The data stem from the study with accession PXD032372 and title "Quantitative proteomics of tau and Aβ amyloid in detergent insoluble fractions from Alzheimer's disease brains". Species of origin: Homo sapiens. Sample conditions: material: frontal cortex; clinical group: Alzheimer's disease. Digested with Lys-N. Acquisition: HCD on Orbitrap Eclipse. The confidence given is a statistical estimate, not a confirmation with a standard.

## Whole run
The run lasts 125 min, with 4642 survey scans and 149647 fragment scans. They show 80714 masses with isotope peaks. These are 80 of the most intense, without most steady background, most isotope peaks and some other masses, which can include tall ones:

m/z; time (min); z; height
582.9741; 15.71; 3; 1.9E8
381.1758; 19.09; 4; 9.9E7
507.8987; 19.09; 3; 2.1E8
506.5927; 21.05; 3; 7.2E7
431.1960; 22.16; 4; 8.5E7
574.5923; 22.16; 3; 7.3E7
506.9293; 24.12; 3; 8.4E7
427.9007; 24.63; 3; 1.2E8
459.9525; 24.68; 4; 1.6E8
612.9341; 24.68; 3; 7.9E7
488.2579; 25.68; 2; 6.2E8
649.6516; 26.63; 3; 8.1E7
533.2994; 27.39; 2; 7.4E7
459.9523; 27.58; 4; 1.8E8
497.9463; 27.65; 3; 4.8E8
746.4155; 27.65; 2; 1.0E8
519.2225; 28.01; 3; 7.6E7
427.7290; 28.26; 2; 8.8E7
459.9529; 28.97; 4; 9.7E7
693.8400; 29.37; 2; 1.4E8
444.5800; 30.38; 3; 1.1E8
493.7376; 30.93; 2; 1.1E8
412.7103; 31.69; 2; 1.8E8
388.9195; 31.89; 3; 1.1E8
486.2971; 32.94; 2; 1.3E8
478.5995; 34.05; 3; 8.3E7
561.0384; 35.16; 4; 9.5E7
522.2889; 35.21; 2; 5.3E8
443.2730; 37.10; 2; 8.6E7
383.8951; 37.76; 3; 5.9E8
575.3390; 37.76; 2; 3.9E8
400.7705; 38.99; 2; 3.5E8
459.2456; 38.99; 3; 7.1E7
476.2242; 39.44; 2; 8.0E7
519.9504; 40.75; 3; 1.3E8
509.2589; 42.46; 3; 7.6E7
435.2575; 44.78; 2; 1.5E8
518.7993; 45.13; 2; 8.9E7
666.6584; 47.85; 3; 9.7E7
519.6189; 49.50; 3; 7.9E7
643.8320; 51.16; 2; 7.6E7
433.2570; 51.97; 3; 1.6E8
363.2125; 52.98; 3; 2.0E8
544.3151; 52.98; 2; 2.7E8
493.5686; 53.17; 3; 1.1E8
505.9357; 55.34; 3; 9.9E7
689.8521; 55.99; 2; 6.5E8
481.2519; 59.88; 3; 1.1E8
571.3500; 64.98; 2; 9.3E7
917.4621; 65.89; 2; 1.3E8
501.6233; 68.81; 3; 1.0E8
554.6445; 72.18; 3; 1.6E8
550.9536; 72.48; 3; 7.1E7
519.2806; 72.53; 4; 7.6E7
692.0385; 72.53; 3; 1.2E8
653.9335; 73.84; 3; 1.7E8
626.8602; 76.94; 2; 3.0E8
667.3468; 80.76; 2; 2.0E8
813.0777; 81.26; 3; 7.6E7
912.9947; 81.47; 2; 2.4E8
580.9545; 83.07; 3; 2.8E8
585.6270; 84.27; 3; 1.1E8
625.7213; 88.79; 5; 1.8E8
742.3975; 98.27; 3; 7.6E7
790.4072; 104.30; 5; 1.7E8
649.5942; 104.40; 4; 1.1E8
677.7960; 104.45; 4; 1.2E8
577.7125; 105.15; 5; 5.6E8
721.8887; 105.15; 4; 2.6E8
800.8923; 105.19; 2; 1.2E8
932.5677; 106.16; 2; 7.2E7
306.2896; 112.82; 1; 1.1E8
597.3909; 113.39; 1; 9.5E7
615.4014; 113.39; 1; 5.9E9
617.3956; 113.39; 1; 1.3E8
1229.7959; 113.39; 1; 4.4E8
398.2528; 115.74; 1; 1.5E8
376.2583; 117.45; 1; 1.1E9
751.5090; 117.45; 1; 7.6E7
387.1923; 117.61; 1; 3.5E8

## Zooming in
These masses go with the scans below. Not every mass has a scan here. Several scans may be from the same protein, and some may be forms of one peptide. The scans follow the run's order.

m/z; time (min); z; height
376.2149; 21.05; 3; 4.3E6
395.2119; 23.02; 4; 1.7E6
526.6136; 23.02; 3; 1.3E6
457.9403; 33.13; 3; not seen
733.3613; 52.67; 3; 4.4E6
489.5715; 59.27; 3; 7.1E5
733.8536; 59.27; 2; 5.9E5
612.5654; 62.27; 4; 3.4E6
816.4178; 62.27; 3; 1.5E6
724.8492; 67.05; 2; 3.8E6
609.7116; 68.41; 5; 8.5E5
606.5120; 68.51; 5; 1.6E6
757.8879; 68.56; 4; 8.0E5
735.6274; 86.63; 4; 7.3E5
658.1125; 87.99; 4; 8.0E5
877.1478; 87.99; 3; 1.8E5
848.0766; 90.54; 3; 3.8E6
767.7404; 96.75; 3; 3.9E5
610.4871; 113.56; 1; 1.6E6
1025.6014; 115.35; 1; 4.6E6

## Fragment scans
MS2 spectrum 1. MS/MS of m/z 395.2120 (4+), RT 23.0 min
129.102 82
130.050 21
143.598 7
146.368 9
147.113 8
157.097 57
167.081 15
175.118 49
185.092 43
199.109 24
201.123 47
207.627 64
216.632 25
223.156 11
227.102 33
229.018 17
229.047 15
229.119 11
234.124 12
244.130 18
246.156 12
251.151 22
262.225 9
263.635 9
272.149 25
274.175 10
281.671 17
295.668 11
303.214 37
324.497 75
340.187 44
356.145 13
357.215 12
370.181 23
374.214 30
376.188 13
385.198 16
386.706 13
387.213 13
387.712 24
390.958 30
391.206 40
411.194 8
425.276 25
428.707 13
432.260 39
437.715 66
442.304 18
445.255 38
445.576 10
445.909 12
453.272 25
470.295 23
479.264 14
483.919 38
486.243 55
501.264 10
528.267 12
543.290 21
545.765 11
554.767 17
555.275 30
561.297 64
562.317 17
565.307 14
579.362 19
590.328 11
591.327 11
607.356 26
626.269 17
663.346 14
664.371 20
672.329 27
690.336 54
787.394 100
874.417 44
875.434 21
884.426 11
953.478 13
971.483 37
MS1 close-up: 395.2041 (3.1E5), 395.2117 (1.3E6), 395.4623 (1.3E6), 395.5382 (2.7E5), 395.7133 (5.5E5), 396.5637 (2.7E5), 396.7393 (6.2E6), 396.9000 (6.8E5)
Peptide: KDLLHPSPEEEKR (near certain)
Fragment annotation: 143.598 y2-NH3^2+, 157.097 internal-PS-CO, 167.081 internal-PS-H2O, 175.118 y1, 185.092 internal-PS, 201.123 internal-DL-CO, 207.627 y3-H2O^2+, 216.632 y3^2+, 223.156 internal-LH-CO, 227.102 b2-NH3, 229.119 internal-DL, 244.130 b2, 251.151 internal-LH, 272.149 y4-H2O^2+, 295.668 b5-NH3^2+, 303.214 y2, 324.497 y8^3+, 340.187 b3-NH3, 356.145 internal-PEE, 357.215 b3, 370.181 y9^3+, 385.198 y6-H2O^2+, 387.213 b7-H2O^2+, 387.712 b7-NH3^2+, 390.958 p-NH3^4+, 391.206 p-NH3^4+ isotope, 428.707 y7-H2O^2+, 432.260 y3, 437.715 y7^2+, 442.304 a4, 445.576 y11^3+, 445.909 y11^3+ isotope, 453.272 b4-NH3, 470.295 b4, 479.264 internal-DLLH, 483.919 y12^3+, 486.243 y8^2+, 543.290 y4-H2O, 545.765 y9-H2O^2+, 554.767 y9^2+, 561.297 y4, 579.362 a5, 590.328 b5-NH3, 607.356 b5, 672.329 y5-H2O, 690.336 y5, 787.394 y6, 874.417 y7, 953.478 y8-H2O, 971.483 y8

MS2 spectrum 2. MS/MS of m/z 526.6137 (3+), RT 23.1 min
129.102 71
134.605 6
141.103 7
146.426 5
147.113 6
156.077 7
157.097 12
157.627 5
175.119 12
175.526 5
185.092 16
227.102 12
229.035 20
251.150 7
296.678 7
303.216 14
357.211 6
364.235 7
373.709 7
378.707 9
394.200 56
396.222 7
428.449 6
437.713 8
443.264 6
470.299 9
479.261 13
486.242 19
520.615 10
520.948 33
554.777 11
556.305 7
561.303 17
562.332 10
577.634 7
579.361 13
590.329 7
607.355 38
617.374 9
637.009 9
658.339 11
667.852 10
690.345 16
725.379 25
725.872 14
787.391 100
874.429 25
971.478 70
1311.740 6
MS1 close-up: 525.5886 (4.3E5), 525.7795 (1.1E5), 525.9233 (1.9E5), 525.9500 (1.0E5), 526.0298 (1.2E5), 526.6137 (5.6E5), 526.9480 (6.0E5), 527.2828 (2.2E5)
Same neutral mass as scan 1, in a different charge state and at about the same time. Shared peaks include that scan's y4, y5, y6, y7, y7^2+, y8, y8^2+ and y9^2+.
Peptide: KDLLHPSPEEEKR (near certain)
Fragment annotation: 157.097 internal-PS-CO, 175.119 y1, 185.092 internal-PS, 227.102 b2-NH3, 251.150 internal-LH, 303.216 y2, 357.211 b3, 364.235 internal-LLH, 394.200 y6^2+, 396.222 b7^2+, 437.713 y7^2+, 470.299 b4, 479.261 internal-DLLH, 486.242 y8^2+, 520.615 p-H2O^3+, 520.948 p-NH3^3+, 554.777 y9^2+, 561.303 y4, 579.361 a5, 590.329 b5-NH3, 607.355 b5, 667.852 y11^2+, 690.345 y5, 725.379 y12^2+, 787.391 y6, 874.429 y7, 971.478 y8

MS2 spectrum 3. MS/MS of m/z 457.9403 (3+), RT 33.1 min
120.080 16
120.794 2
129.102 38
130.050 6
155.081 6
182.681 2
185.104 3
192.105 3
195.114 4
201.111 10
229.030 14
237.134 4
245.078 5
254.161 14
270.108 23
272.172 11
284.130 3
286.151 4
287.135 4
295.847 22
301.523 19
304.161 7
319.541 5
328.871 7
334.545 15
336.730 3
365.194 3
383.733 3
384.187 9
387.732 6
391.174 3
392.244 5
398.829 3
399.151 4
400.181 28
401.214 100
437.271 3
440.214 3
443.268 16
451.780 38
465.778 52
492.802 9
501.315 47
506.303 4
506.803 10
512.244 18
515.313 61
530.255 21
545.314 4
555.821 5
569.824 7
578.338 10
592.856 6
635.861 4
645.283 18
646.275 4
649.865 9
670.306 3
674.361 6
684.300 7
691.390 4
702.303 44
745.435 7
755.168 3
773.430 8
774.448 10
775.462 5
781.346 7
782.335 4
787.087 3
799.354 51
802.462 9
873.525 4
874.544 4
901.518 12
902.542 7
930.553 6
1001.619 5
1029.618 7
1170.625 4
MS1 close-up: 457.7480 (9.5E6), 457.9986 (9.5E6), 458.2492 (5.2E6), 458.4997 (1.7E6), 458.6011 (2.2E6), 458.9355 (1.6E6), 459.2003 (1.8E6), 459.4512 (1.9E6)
Peptide: unknown

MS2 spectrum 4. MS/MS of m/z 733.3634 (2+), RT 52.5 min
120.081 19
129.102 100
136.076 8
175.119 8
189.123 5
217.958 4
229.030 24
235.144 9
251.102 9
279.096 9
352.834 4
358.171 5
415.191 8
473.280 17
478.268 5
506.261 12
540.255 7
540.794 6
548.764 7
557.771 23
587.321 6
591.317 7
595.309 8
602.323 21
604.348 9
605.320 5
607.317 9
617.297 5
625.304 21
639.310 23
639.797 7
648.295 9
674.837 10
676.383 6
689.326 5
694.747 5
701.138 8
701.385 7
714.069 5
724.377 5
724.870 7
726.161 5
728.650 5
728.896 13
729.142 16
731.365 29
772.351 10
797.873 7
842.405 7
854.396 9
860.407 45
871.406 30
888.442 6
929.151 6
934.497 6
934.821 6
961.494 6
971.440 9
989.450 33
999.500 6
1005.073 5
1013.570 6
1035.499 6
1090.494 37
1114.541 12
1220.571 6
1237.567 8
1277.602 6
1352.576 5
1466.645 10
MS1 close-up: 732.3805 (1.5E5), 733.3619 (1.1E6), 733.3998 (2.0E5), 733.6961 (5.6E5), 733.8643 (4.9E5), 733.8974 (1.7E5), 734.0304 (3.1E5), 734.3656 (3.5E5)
Peptide: KNGDLDEVKDYVA (near certain)
Fragment annotation: 136.076 imm(Y), 189.123 y2, 415.191 b4, 506.261 internal-VKDY, 548.764 b10-H2O^2+, 557.771 b10^2+, 595.309 y5, 625.304 b6-H2O, 639.310 b11^2+, 772.351 b7, 854.396 b8-NH3, 871.406 b8, 999.500 b9, 1114.541 b10, 1277.602 b11
Likely co-fragmented peptide: KTFNIKNDFTEEEEAQVR, charge 3, m/z 733.36; its peaks: 175.119 y1, 473.280 y4, 602.323 y5, 604.348 b5, 731.365 y6, 860.407 y7, 989.450 y8, 1090.494 y9, 1237.567 y10, 1466.645 y12

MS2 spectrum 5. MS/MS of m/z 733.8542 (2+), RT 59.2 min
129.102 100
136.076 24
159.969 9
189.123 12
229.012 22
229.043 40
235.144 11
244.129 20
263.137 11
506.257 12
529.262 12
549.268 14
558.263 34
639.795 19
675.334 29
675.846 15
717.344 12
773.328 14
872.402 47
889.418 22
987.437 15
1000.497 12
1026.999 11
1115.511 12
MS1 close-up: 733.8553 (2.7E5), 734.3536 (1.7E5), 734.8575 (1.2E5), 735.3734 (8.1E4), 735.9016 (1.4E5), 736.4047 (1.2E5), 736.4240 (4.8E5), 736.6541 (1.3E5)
Compared with scan 4, this peptide measures about 0.98 Da heavier. Recurring here: scan 4's y2. Shifted by that mass, divided by the ion's charge: that scan's b7 to 773.328, b8 to 872.402, b9 to 1000.497, b10 to 1115.511, b10^2+ to 558.263.
Peptide: KN(deam)GDLDEVKDYVA (near certain)
Fragment annotation: 136.076 imm(Y), 189.123 y2, 235.144 internal-YV-CO, 244.129 b2, 263.137 internal-YV, 506.257 internal-VKDY, 529.262 b5, 558.263 b10^2+, 639.795 b11^2+, 773.328 b7, 872.402 b8, 1000.497 b9, 1115.511 b10

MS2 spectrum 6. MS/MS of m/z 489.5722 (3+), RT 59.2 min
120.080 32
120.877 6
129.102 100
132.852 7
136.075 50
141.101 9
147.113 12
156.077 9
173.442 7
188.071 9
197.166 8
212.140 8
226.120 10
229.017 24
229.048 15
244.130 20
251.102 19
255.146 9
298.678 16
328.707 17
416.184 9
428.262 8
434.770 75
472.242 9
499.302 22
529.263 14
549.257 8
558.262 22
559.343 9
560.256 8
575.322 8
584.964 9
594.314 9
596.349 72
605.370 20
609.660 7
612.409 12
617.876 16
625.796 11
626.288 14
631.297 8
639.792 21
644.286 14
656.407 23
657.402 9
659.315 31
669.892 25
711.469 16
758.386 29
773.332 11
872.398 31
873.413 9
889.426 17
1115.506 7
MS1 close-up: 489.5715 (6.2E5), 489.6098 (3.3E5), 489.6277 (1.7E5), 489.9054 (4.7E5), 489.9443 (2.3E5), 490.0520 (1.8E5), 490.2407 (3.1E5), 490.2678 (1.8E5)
Same neutral mass as scan 5, in a different charge state and at about the same time. Recurring here: that scan's b2, b5, b7, b8, b10, b10^2+ and b11^2+.
Peptide: KN(deam)GDLDEVKDYVA (near certain)
Fragment annotation: 136.075 imm(Y), 226.120 b2-H2O, 244.130 b2, 416.184 b4, 472.242 internal-DEVK, 529.263 b5, 549.257 b10-H2O^2+, 558.262 b10^2+, 626.288 b6-H2O, 639.792 b11^2+, 644.286 b6, 773.332 b7, 872.398 b8, 1115.506 b10

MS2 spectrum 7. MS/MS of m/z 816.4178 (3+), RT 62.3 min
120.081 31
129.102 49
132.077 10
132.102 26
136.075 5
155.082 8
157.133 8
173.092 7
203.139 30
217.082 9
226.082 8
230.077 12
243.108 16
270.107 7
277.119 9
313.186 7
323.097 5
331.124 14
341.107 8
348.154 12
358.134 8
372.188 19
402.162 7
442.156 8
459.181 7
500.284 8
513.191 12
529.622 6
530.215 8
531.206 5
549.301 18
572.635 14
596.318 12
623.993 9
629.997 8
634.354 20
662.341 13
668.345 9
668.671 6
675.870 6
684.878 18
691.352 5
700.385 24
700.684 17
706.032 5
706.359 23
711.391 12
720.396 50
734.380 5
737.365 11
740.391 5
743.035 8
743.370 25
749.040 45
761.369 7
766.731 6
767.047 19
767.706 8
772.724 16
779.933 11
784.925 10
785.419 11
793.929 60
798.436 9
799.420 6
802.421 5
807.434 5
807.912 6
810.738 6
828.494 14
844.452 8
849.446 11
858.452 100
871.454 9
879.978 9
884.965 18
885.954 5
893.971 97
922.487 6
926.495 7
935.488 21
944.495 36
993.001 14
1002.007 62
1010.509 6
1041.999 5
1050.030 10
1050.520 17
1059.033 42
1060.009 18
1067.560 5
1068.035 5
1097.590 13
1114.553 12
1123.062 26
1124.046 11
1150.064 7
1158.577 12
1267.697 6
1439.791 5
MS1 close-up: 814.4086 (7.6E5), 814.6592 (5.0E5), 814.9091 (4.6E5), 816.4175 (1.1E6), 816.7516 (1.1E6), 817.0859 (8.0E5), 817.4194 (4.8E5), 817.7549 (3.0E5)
Peptide: KGADKTVKGPDGLTAFEATDNQAI (near certain)
Fragment annotation: 120.081 b3-H2O^2+, 132.102 y1, 155.082 internal-GP, 173.092 internal-TA, 203.139 y2, 217.082 internal-TD, 230.077 internal-DN, 243.108 internal-NQ, 270.107 internal-GPD, 277.119 internal-FE, 313.186 y3-H2O, 331.124 internal-TDN, 348.154 internal-AFE, 358.134 internal-DNQ, 372.188 b4, 402.162 internal-ATDN, 459.181 internal-TDNQ, 500.284 b5, 549.301 b11^2+, 634.354 b13^2+, 675.870 b14-H2O^2+, 684.878 b14^2+, 711.391 b15-H2O^2+, 720.396 b15^2+, 784.925 b16-H2O^2+, 785.419 b16-NH3^2+, 793.929 b16^2+, 810.738 p-NH3^3+, 828.494 b8, 849.446 b17-H2O^2+, 858.452 b17^2+, 884.965 b18-H2O^2+, 893.971 b18^2+, 935.488 b19-H2O^2+, 944.495 b19^2+, 993.001 b20-H2O^2+, 1002.007 b20^2+, 1050.030 b21-H2O^2+, 1050.520 b21-NH3^2+, 1059.033 b21^2+, 1097.590 b11, 1114.553 b22-NH3^2+, 1123.062 b22^2+, 1150.064 b23-NH3^2+, 1158.577 b23^2+, 1267.697 b13, 1439.791 b15

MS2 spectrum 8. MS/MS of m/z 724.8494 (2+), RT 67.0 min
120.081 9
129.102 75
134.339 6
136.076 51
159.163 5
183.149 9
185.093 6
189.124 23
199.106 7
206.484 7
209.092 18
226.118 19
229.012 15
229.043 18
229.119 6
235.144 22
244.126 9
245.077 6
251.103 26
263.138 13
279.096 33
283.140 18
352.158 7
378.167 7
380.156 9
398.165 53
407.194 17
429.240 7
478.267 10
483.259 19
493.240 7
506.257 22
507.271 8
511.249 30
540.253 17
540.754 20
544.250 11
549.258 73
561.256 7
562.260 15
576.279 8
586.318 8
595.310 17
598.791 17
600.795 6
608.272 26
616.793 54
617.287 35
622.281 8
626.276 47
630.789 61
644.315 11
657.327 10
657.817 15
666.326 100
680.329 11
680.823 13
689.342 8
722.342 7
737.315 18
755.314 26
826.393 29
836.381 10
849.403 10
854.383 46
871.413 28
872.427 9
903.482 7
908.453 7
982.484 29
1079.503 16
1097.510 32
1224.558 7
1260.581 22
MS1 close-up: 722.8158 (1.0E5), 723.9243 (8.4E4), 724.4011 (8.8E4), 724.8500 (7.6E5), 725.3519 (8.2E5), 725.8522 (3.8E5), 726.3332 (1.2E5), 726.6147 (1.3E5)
Relative to scan 4, the neutral mass is about 17.03 Da lighter. The peaks in common include that scan's y2 and y5. Moved by the same mass: that scan's b4 to 398.165, b7 to 755.314, b8 to 854.383, b9 to 982.484, b10 to 1097.510.
Peptide: KN(-nh3)GDLDEVKDYVA (likely)
Fragment annotation: 136.076 imm(Y), 189.124 y2, 209.092 b2-NH3, 226.118 b2, 229.119 internal-DL, 235.144 internal-YV-CO, 245.077 internal-DE, 251.103 internal-DY-CO, 263.138 internal-YV, 279.096 internal-DY, 283.140 b3, 378.167 b7^2+, 380.156 b4-H2O, 398.165 b4, 407.194 internal-KDY, 483.259 a5, 493.240 b5-H2O, 506.257 internal-VKDY, 511.249 b5, 540.253 b10-H2O^2+, 540.754 b10-NH3^2+, 549.258 b10^2+, 595.310 y5, 608.272 b6-H2O, 622.281 b11-NH3^2+, 626.276 b6, 630.789 b11^2+, 680.329 b12^2+, 737.315 b7-H2O, 755.314 b7, 826.393 a8, 836.381 b8-H2O, 854.383 b8, 982.484 b9, 1079.503 b10-H2O, 1097.510 b10, 1260.581 b11

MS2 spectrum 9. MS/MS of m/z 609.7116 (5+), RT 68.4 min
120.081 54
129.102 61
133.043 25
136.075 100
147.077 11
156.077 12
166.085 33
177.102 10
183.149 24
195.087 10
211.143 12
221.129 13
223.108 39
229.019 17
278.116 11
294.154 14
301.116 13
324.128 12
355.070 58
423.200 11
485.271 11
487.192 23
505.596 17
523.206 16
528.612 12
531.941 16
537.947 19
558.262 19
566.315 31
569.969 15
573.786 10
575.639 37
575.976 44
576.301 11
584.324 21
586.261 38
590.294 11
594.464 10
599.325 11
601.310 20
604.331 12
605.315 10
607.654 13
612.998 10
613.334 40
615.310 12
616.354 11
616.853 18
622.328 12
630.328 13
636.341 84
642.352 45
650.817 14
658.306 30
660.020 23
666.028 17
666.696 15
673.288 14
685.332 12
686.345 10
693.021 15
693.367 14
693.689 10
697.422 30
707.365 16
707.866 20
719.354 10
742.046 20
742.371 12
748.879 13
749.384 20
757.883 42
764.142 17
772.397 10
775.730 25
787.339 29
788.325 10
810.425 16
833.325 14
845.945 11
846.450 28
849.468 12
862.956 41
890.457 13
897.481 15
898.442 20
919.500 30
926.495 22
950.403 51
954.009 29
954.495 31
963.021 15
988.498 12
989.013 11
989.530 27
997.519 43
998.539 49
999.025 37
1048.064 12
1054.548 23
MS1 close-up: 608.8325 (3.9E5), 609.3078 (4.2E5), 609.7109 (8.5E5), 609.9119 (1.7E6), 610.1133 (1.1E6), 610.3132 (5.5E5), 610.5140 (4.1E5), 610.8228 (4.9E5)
Peptide: unassigned

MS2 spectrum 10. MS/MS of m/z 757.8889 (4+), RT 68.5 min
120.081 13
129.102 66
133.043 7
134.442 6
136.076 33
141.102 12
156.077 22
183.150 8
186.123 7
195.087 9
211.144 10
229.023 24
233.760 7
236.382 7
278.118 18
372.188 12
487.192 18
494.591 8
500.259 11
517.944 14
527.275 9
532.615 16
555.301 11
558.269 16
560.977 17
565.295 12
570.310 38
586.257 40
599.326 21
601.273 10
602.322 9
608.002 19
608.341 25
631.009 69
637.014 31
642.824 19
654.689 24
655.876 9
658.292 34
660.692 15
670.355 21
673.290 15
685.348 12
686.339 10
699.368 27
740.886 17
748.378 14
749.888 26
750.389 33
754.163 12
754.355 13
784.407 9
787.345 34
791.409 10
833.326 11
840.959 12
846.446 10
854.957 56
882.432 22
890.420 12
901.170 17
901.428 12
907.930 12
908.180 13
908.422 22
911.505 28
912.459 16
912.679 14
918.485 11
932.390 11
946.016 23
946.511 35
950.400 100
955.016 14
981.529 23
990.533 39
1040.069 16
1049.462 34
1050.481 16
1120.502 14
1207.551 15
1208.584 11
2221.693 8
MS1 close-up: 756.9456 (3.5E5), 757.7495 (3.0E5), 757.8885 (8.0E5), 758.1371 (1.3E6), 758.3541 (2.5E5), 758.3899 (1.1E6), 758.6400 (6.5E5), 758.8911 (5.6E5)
Peptide: KGADINAPDKHHITPLLSAVYEGHVSC(cam)V (near certain)
Fragment annotation: 120.081 b3-H2O^2+, 133.043 imm(C(cam)), 136.076 imm(Y), 183.150 internal-PL-CO, 186.123 b2, 195.087 internal-GH, 211.144 internal-PL, 278.118 y2, 372.188 b4, 487.192 internal-YEGH, 500.259 b14^3+, 532.615 b15^3+, 565.295 b11-H2O^2+, 570.310 b16^3+, 601.273 y5, 608.002 b17^3+, 608.341 b17^3+ isotope, 637.014 b18^3+, 642.824 b12^2+, 658.292 y6, 660.692 b19^3+, 670.355 b7, 699.368 b13^2+, 740.886 b14-H2O^2+, 749.888 b14^2+, 750.389 b8-NH3, 787.345 y7, 846.446 b16-NH3^2+, 854.957 b16^2+, 882.432 b9, 911.505 b17^2+, 932.390 y8-H2O, 946.016 b18-H2O^2+, 946.511 b18-NH3^2+, 950.400 y8, 955.016 b18^2+, 981.529 b19-H2O^2+, 990.533 b19^2+, 1040.069 b20^2+, 1049.462 y9, 1120.502 y10, 1207.551 y11

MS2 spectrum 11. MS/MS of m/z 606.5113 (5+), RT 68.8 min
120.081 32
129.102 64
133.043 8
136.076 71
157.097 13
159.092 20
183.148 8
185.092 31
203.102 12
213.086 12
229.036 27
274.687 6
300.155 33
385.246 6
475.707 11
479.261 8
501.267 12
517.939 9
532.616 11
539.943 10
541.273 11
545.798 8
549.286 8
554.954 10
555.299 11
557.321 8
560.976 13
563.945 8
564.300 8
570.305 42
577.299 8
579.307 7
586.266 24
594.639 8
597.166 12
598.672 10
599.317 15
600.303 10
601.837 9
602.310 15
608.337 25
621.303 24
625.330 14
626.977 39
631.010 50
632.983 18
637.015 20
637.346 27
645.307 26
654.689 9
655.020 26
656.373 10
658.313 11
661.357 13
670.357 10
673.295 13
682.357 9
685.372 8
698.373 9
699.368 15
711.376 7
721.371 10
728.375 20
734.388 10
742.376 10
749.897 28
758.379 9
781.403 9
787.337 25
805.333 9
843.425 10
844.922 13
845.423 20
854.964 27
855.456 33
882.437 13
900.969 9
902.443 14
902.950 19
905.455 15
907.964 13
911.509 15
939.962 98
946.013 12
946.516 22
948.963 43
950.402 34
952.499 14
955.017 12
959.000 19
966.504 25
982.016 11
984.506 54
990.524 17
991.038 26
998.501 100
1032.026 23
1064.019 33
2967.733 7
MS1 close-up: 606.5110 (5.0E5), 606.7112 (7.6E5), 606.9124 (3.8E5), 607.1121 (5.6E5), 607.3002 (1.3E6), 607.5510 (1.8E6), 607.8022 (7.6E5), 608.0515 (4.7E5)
Same neutral mass as scan 10, in a different charge state and at about the same time. Shared peaks include that scan's b16^2+, b16^3+, b17^2+, b18^2+, b18^3+, b19^2+, y7 and y8.
Peptide: KGADINAPDKHHITPLLSAVYEGHVSC(cam)V (very likely)
Fragment annotation: 120.081 b3-H2O^2+, 133.043 imm(C(cam)), 136.076 imm(Y), 300.155 internal-ADI, 385.246 internal-LLSA, 475.707 y8^2+, 532.616 b15^3+, 570.305 b16^3+, 599.317 b6, 637.015 b18^3+, 637.346 b18^3+ isotope, 670.357 b7, 699.368 b13^2+, 749.897 b14^2+, 787.337 y7, 854.964 b16^2+, 882.437 b9, 911.509 b17^2+, 946.013 b18-H2O^2+, 946.516 b18-NH3^2+, 950.402 y8, 955.017 b18^2+, 982.016 b19-NH3^2+, 990.524 b19^2+

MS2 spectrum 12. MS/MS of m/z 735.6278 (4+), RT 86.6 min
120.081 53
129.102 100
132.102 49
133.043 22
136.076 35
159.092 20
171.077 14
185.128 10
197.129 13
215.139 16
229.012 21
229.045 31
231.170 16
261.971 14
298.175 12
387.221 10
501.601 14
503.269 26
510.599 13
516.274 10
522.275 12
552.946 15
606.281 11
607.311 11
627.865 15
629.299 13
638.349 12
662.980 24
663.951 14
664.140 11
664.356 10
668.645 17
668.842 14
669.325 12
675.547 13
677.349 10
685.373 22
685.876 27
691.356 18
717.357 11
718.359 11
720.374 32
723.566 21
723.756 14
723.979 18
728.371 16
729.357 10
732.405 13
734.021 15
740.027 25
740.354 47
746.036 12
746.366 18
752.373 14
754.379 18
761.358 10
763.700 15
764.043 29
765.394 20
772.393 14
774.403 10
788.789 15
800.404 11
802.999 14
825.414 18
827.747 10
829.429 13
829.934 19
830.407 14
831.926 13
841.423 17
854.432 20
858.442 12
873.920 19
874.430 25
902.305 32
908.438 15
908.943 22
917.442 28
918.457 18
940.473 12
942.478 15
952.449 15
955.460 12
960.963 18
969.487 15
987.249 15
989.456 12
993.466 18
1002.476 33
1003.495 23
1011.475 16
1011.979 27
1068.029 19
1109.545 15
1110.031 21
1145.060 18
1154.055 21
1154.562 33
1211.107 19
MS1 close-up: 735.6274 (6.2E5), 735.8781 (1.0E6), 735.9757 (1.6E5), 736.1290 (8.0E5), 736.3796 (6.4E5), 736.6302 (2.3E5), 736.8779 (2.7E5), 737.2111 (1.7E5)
Peptide: KAVVKTFHETLDC(cam)C(cam)GSSTLTALTTSVL (very likely)
Fragment annotation: 120.081 imm(F), 132.102 y1, 133.043 imm(C(cam)), 231.170 y2, 510.599 b13^3+, 627.865 b11^2+, 685.373 b12^2+, 685.876 b12^2+ isotope, 746.036 b20^3+, 746.366 b20^3+ isotope, 765.394 b13^2+, 873.920 b15^2+, 874.430 b15^2+ isotope, 908.438 b16-H2O^2+, 908.943 b16-H2O^2+ isotope, 917.442 b16^2+, 952.449 b17-NH3^2+, 960.963 b17^2+, 1002.476 b18-H2O^2+, 1011.475 b18^2+, 1011.979 b18^2+ isotope, 1068.029 b19^2+, 1109.545 b20-H2O^2+, 1110.031 b20-NH3^2+, 1145.060 b21-H2O^2+, 1154.055 b21^2+, 1154.562 b21^2+ isotope

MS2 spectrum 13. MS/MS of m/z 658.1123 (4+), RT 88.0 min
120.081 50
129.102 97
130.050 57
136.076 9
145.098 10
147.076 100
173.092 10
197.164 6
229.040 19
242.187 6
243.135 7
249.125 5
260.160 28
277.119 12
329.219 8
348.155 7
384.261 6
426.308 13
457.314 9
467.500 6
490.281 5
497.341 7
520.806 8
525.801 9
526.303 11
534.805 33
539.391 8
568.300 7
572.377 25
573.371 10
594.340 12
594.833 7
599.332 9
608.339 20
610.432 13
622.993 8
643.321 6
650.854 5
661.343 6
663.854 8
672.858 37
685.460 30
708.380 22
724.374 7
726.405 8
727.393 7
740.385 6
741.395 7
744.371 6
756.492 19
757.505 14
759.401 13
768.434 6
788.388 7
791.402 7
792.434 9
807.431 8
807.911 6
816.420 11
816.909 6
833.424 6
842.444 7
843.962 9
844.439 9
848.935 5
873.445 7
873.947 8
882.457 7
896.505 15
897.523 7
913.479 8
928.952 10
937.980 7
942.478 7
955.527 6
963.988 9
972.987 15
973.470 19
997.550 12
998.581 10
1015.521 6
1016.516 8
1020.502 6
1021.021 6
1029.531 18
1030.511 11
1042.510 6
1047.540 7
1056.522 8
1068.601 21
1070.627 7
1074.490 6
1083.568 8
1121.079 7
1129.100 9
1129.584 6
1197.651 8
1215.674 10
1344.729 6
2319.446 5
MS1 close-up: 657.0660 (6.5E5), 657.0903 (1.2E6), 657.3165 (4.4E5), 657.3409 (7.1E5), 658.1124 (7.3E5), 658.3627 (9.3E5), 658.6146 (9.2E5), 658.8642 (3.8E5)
Peptide: KTVKGPDGLTAFEATDNQAIKALLQ (near certain)
Fragment annotation: 120.081 imm(F), 130.050 y1-NH3, 145.098 internal-TA-CO, 147.076 y1, 173.092 internal-TA, 242.187 internal-IK, 243.135 y2-NH3, 249.125 internal-FE-CO, 260.160 y2, 277.119 internal-FE, 329.219 b3, 348.155 internal-AFE, 384.261 internal-AIKA, 426.308 internal-IKAL, 457.314 b4, 490.281 b10-H2O^2+, 525.801 b11-H2O^2+, 526.303 b11-H2O^2+ isotope, 534.805 b11^2+, 572.377 y5, 599.332 b12-H2O^2+, 608.339 b12^2+, 663.854 b13-H2O^2+, 672.858 b13^2+, 685.460 y6, 708.380 b14^2+, 726.405 b7, 756.492 y7, 807.911 b16-NH3^2+, 816.420 b16^2+, 873.445 b17^2+, 873.947 b17^2+ isotope, 928.952 b18-NH3^2+, 963.988 b19-H2O^2+, 972.987 b19^2+, 1021.021 b20-NH3^2+, 1029.531 b20^2+, 1068.601 b11, 1129.100 b22^2+, 1197.651 b12-H2O, 1215.674 b12, 1344.729 b13

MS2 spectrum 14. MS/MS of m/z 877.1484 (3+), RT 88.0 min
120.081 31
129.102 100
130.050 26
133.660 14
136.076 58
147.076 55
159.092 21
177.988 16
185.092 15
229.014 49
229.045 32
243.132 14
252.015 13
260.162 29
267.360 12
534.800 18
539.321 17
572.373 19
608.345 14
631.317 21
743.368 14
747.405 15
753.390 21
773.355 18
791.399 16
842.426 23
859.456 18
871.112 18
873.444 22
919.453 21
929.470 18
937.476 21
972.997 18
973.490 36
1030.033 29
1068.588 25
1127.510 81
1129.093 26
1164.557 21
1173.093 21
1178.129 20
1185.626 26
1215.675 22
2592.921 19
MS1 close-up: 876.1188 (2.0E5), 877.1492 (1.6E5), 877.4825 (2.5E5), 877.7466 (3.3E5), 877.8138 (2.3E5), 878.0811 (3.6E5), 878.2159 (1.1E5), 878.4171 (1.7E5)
Same neutral mass as scan 13, at another charge and at about the same time. The peaks in common include scan 13's b12, b12^2+, b17^2+, b19^2+, b22^2+, y1, y2 and y5.
Peptide: KTVKGPDGLTAFEATDNQAIKALLQ (very likely)
Fragment annotation: 120.081 imm(F), 130.050 y1-NH3, 147.076 y1, 243.132 y2-NH3, 260.162 y2, 534.800 b11^2+, 572.373 y5, 608.345 b12^2+, 873.444 b17^2+, 937.476 b18^2+, 972.997 b19^2+, 973.490 b19^2+ isotope, 1068.588 b11, 1129.093 b22^2+, 1185.626 b23^2+, 1215.675 b12

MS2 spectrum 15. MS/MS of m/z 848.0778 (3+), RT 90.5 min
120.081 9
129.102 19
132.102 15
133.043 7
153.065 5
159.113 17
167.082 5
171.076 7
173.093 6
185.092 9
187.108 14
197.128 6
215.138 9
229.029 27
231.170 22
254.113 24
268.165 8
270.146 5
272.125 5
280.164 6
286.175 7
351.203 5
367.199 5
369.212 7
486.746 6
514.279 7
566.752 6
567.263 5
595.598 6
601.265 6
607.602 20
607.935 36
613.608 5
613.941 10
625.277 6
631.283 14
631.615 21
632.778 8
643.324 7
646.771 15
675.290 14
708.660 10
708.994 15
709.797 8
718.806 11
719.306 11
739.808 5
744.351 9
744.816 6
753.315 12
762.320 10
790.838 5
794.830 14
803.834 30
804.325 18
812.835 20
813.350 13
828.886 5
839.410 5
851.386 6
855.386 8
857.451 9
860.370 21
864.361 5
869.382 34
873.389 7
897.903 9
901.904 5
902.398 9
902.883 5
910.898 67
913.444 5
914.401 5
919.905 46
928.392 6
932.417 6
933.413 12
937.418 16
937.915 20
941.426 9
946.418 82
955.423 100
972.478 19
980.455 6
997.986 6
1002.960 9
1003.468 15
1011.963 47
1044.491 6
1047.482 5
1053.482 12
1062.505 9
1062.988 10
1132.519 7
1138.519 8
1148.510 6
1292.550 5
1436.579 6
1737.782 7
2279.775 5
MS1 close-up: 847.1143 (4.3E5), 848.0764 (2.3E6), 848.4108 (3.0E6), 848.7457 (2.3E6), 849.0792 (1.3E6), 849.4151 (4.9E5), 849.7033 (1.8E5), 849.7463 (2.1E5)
Compared with scan 12, this peptide measures about 397.27 Da lighter. Recurring here: scan 12's y1 and y2. Shifted by that mass, divided by the ion's charge: that scan's b12^2+ to 486.746 (b8^2+ here), b13^2+ to 566.752 (b9^2+ here), b15^2+ to 675.290 (b11^2+ here), b16^2+ to 718.806 (b12^2+ here), b17^2+ to 762.320 (b13^2+ here).
Peptide: KTFHETLDC(cam)C(cam)GSSTLTALTTSVL (near certain)
Fragment annotation: 120.081 imm(F), 132.102 y1, 133.043 imm(C(cam)), 159.113 internal-SV-CO, 173.093 internal-TA, 187.108 internal-SV, 197.128 internal-TL-H2O, 215.138 internal-TL, 231.170 y2, 268.165 internal-LTA-H2O, 286.175 internal-LTA, 486.746 b8^2+, 514.279 b4, 566.752 b9^2+, 643.324 b5, 646.771 b10^2+, 675.290 b11^2+, 709.797 b12-H2O^2+, 718.806 b12^2+, 719.306 b12^2+ isotope, 753.315 b13-H2O^2+, 762.320 b13^2+, 803.834 b14-H2O^2+, 804.325 b14-NH3^2+, 812.835 b14^2+, 857.451 b7, 860.370 b15-H2O^2+, 869.382 b15^2+, 910.898 b16-H2O^2+, 919.905 b16^2+, 946.418 b17-H2O^2+, 955.423 b17^2+, 972.478 b8, 1002.960 b18-H2O^2+, 1003.468 b18-NH3^2+, 1011.963 b18^2+, 1053.482 b19-H2O^2+, 1062.505 b19^2+, 1132.519 b9, 1292.550 b10, 1436.579 b12, 1737.782 b15

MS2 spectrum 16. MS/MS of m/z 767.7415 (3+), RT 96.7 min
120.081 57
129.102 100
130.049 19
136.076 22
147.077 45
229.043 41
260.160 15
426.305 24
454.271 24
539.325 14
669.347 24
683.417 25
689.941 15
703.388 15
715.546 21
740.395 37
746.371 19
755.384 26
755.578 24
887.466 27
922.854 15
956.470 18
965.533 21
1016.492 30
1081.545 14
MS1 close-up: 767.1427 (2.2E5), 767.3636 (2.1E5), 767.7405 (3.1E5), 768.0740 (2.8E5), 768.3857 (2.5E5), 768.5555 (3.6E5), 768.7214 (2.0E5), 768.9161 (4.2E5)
Relative to scan 13, the neutral mass is about 328.22 Da lighter. The peaks in common include that scan's y1 and y2. Moved by the same mass: scan 13's b11 to 740.395 (b8 here), b12 to 887.466 (b9 here), b13 to 1016.492 (b10 here).
Peptide: KGPDGLTAFEATDNQAIKALLQ (very likely)
Fragment annotation: 120.081 imm(F), 130.049 y1-NH3, 147.077 y1, 260.160 y2, 426.305 internal-IKAL, 669.347 b7, 740.395 b8, 887.466 b9, 956.470 b19-NH3^2+, 1016.492 b10

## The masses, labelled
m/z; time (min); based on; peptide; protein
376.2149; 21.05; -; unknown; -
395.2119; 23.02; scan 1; KDLLHPSPEEEKR; RPS27
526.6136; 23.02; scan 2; KDLLHPSPEEEKR; RPS27
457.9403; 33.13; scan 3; unknown; -
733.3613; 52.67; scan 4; KNGDLDEVKDYVA; MTPN
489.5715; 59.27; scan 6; KN(deam)GDLDEVKDYVA; MTPN
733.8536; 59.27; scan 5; KN(deam)GDLDEVKDYVA; MTPN
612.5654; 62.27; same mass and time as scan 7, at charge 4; KGADKTVKGPDGLTAFEATDNQAI; MTPN
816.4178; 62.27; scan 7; KGADKTVKGPDGLTAFEATDNQAI; MTPN
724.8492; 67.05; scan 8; KN(-nh3)GDLDEVKDYVA (uncertain); MTPN, if the peptide is right
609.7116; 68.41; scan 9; unknown; -
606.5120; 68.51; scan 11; KGADINAPDKHHITPLLSAVYEGHVSC(cam)V; MTPN
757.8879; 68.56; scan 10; KGADINAPDKHHITPLLSAVYEGHVSC(cam)V; MTPN
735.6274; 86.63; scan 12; KAVVKTFHETLDC(cam)C(cam)GSSTLTALTTSVL; CD81
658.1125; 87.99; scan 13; KTVKGPDGLTAFEATDNQAIKALLQ; MTPN
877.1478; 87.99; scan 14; KTVKGPDGLTAFEATDNQAIKALLQ; MTPN
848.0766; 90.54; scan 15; KTFHETLDC(cam)C(cam)GSSTLTALTTSVL; CD81
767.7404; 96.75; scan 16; KGPDGLTAFEATDNQAIKALLQ; MTPN
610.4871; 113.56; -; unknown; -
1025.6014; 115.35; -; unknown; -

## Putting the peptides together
- Scans 4, 5, 6, 7, 10, 11, 13, 14 and 16: 5 peptides of Myotrophin (MTPN, P58546). These scans cover residues 11-23, 57-84 and 90-118 of its 118 residues. Scan 8 may belong here too.
- Scans 12 and 15: 2 peptides of CD81 antigen (CD81, P60033). These scans cover residues 144-170 of its 236 residues.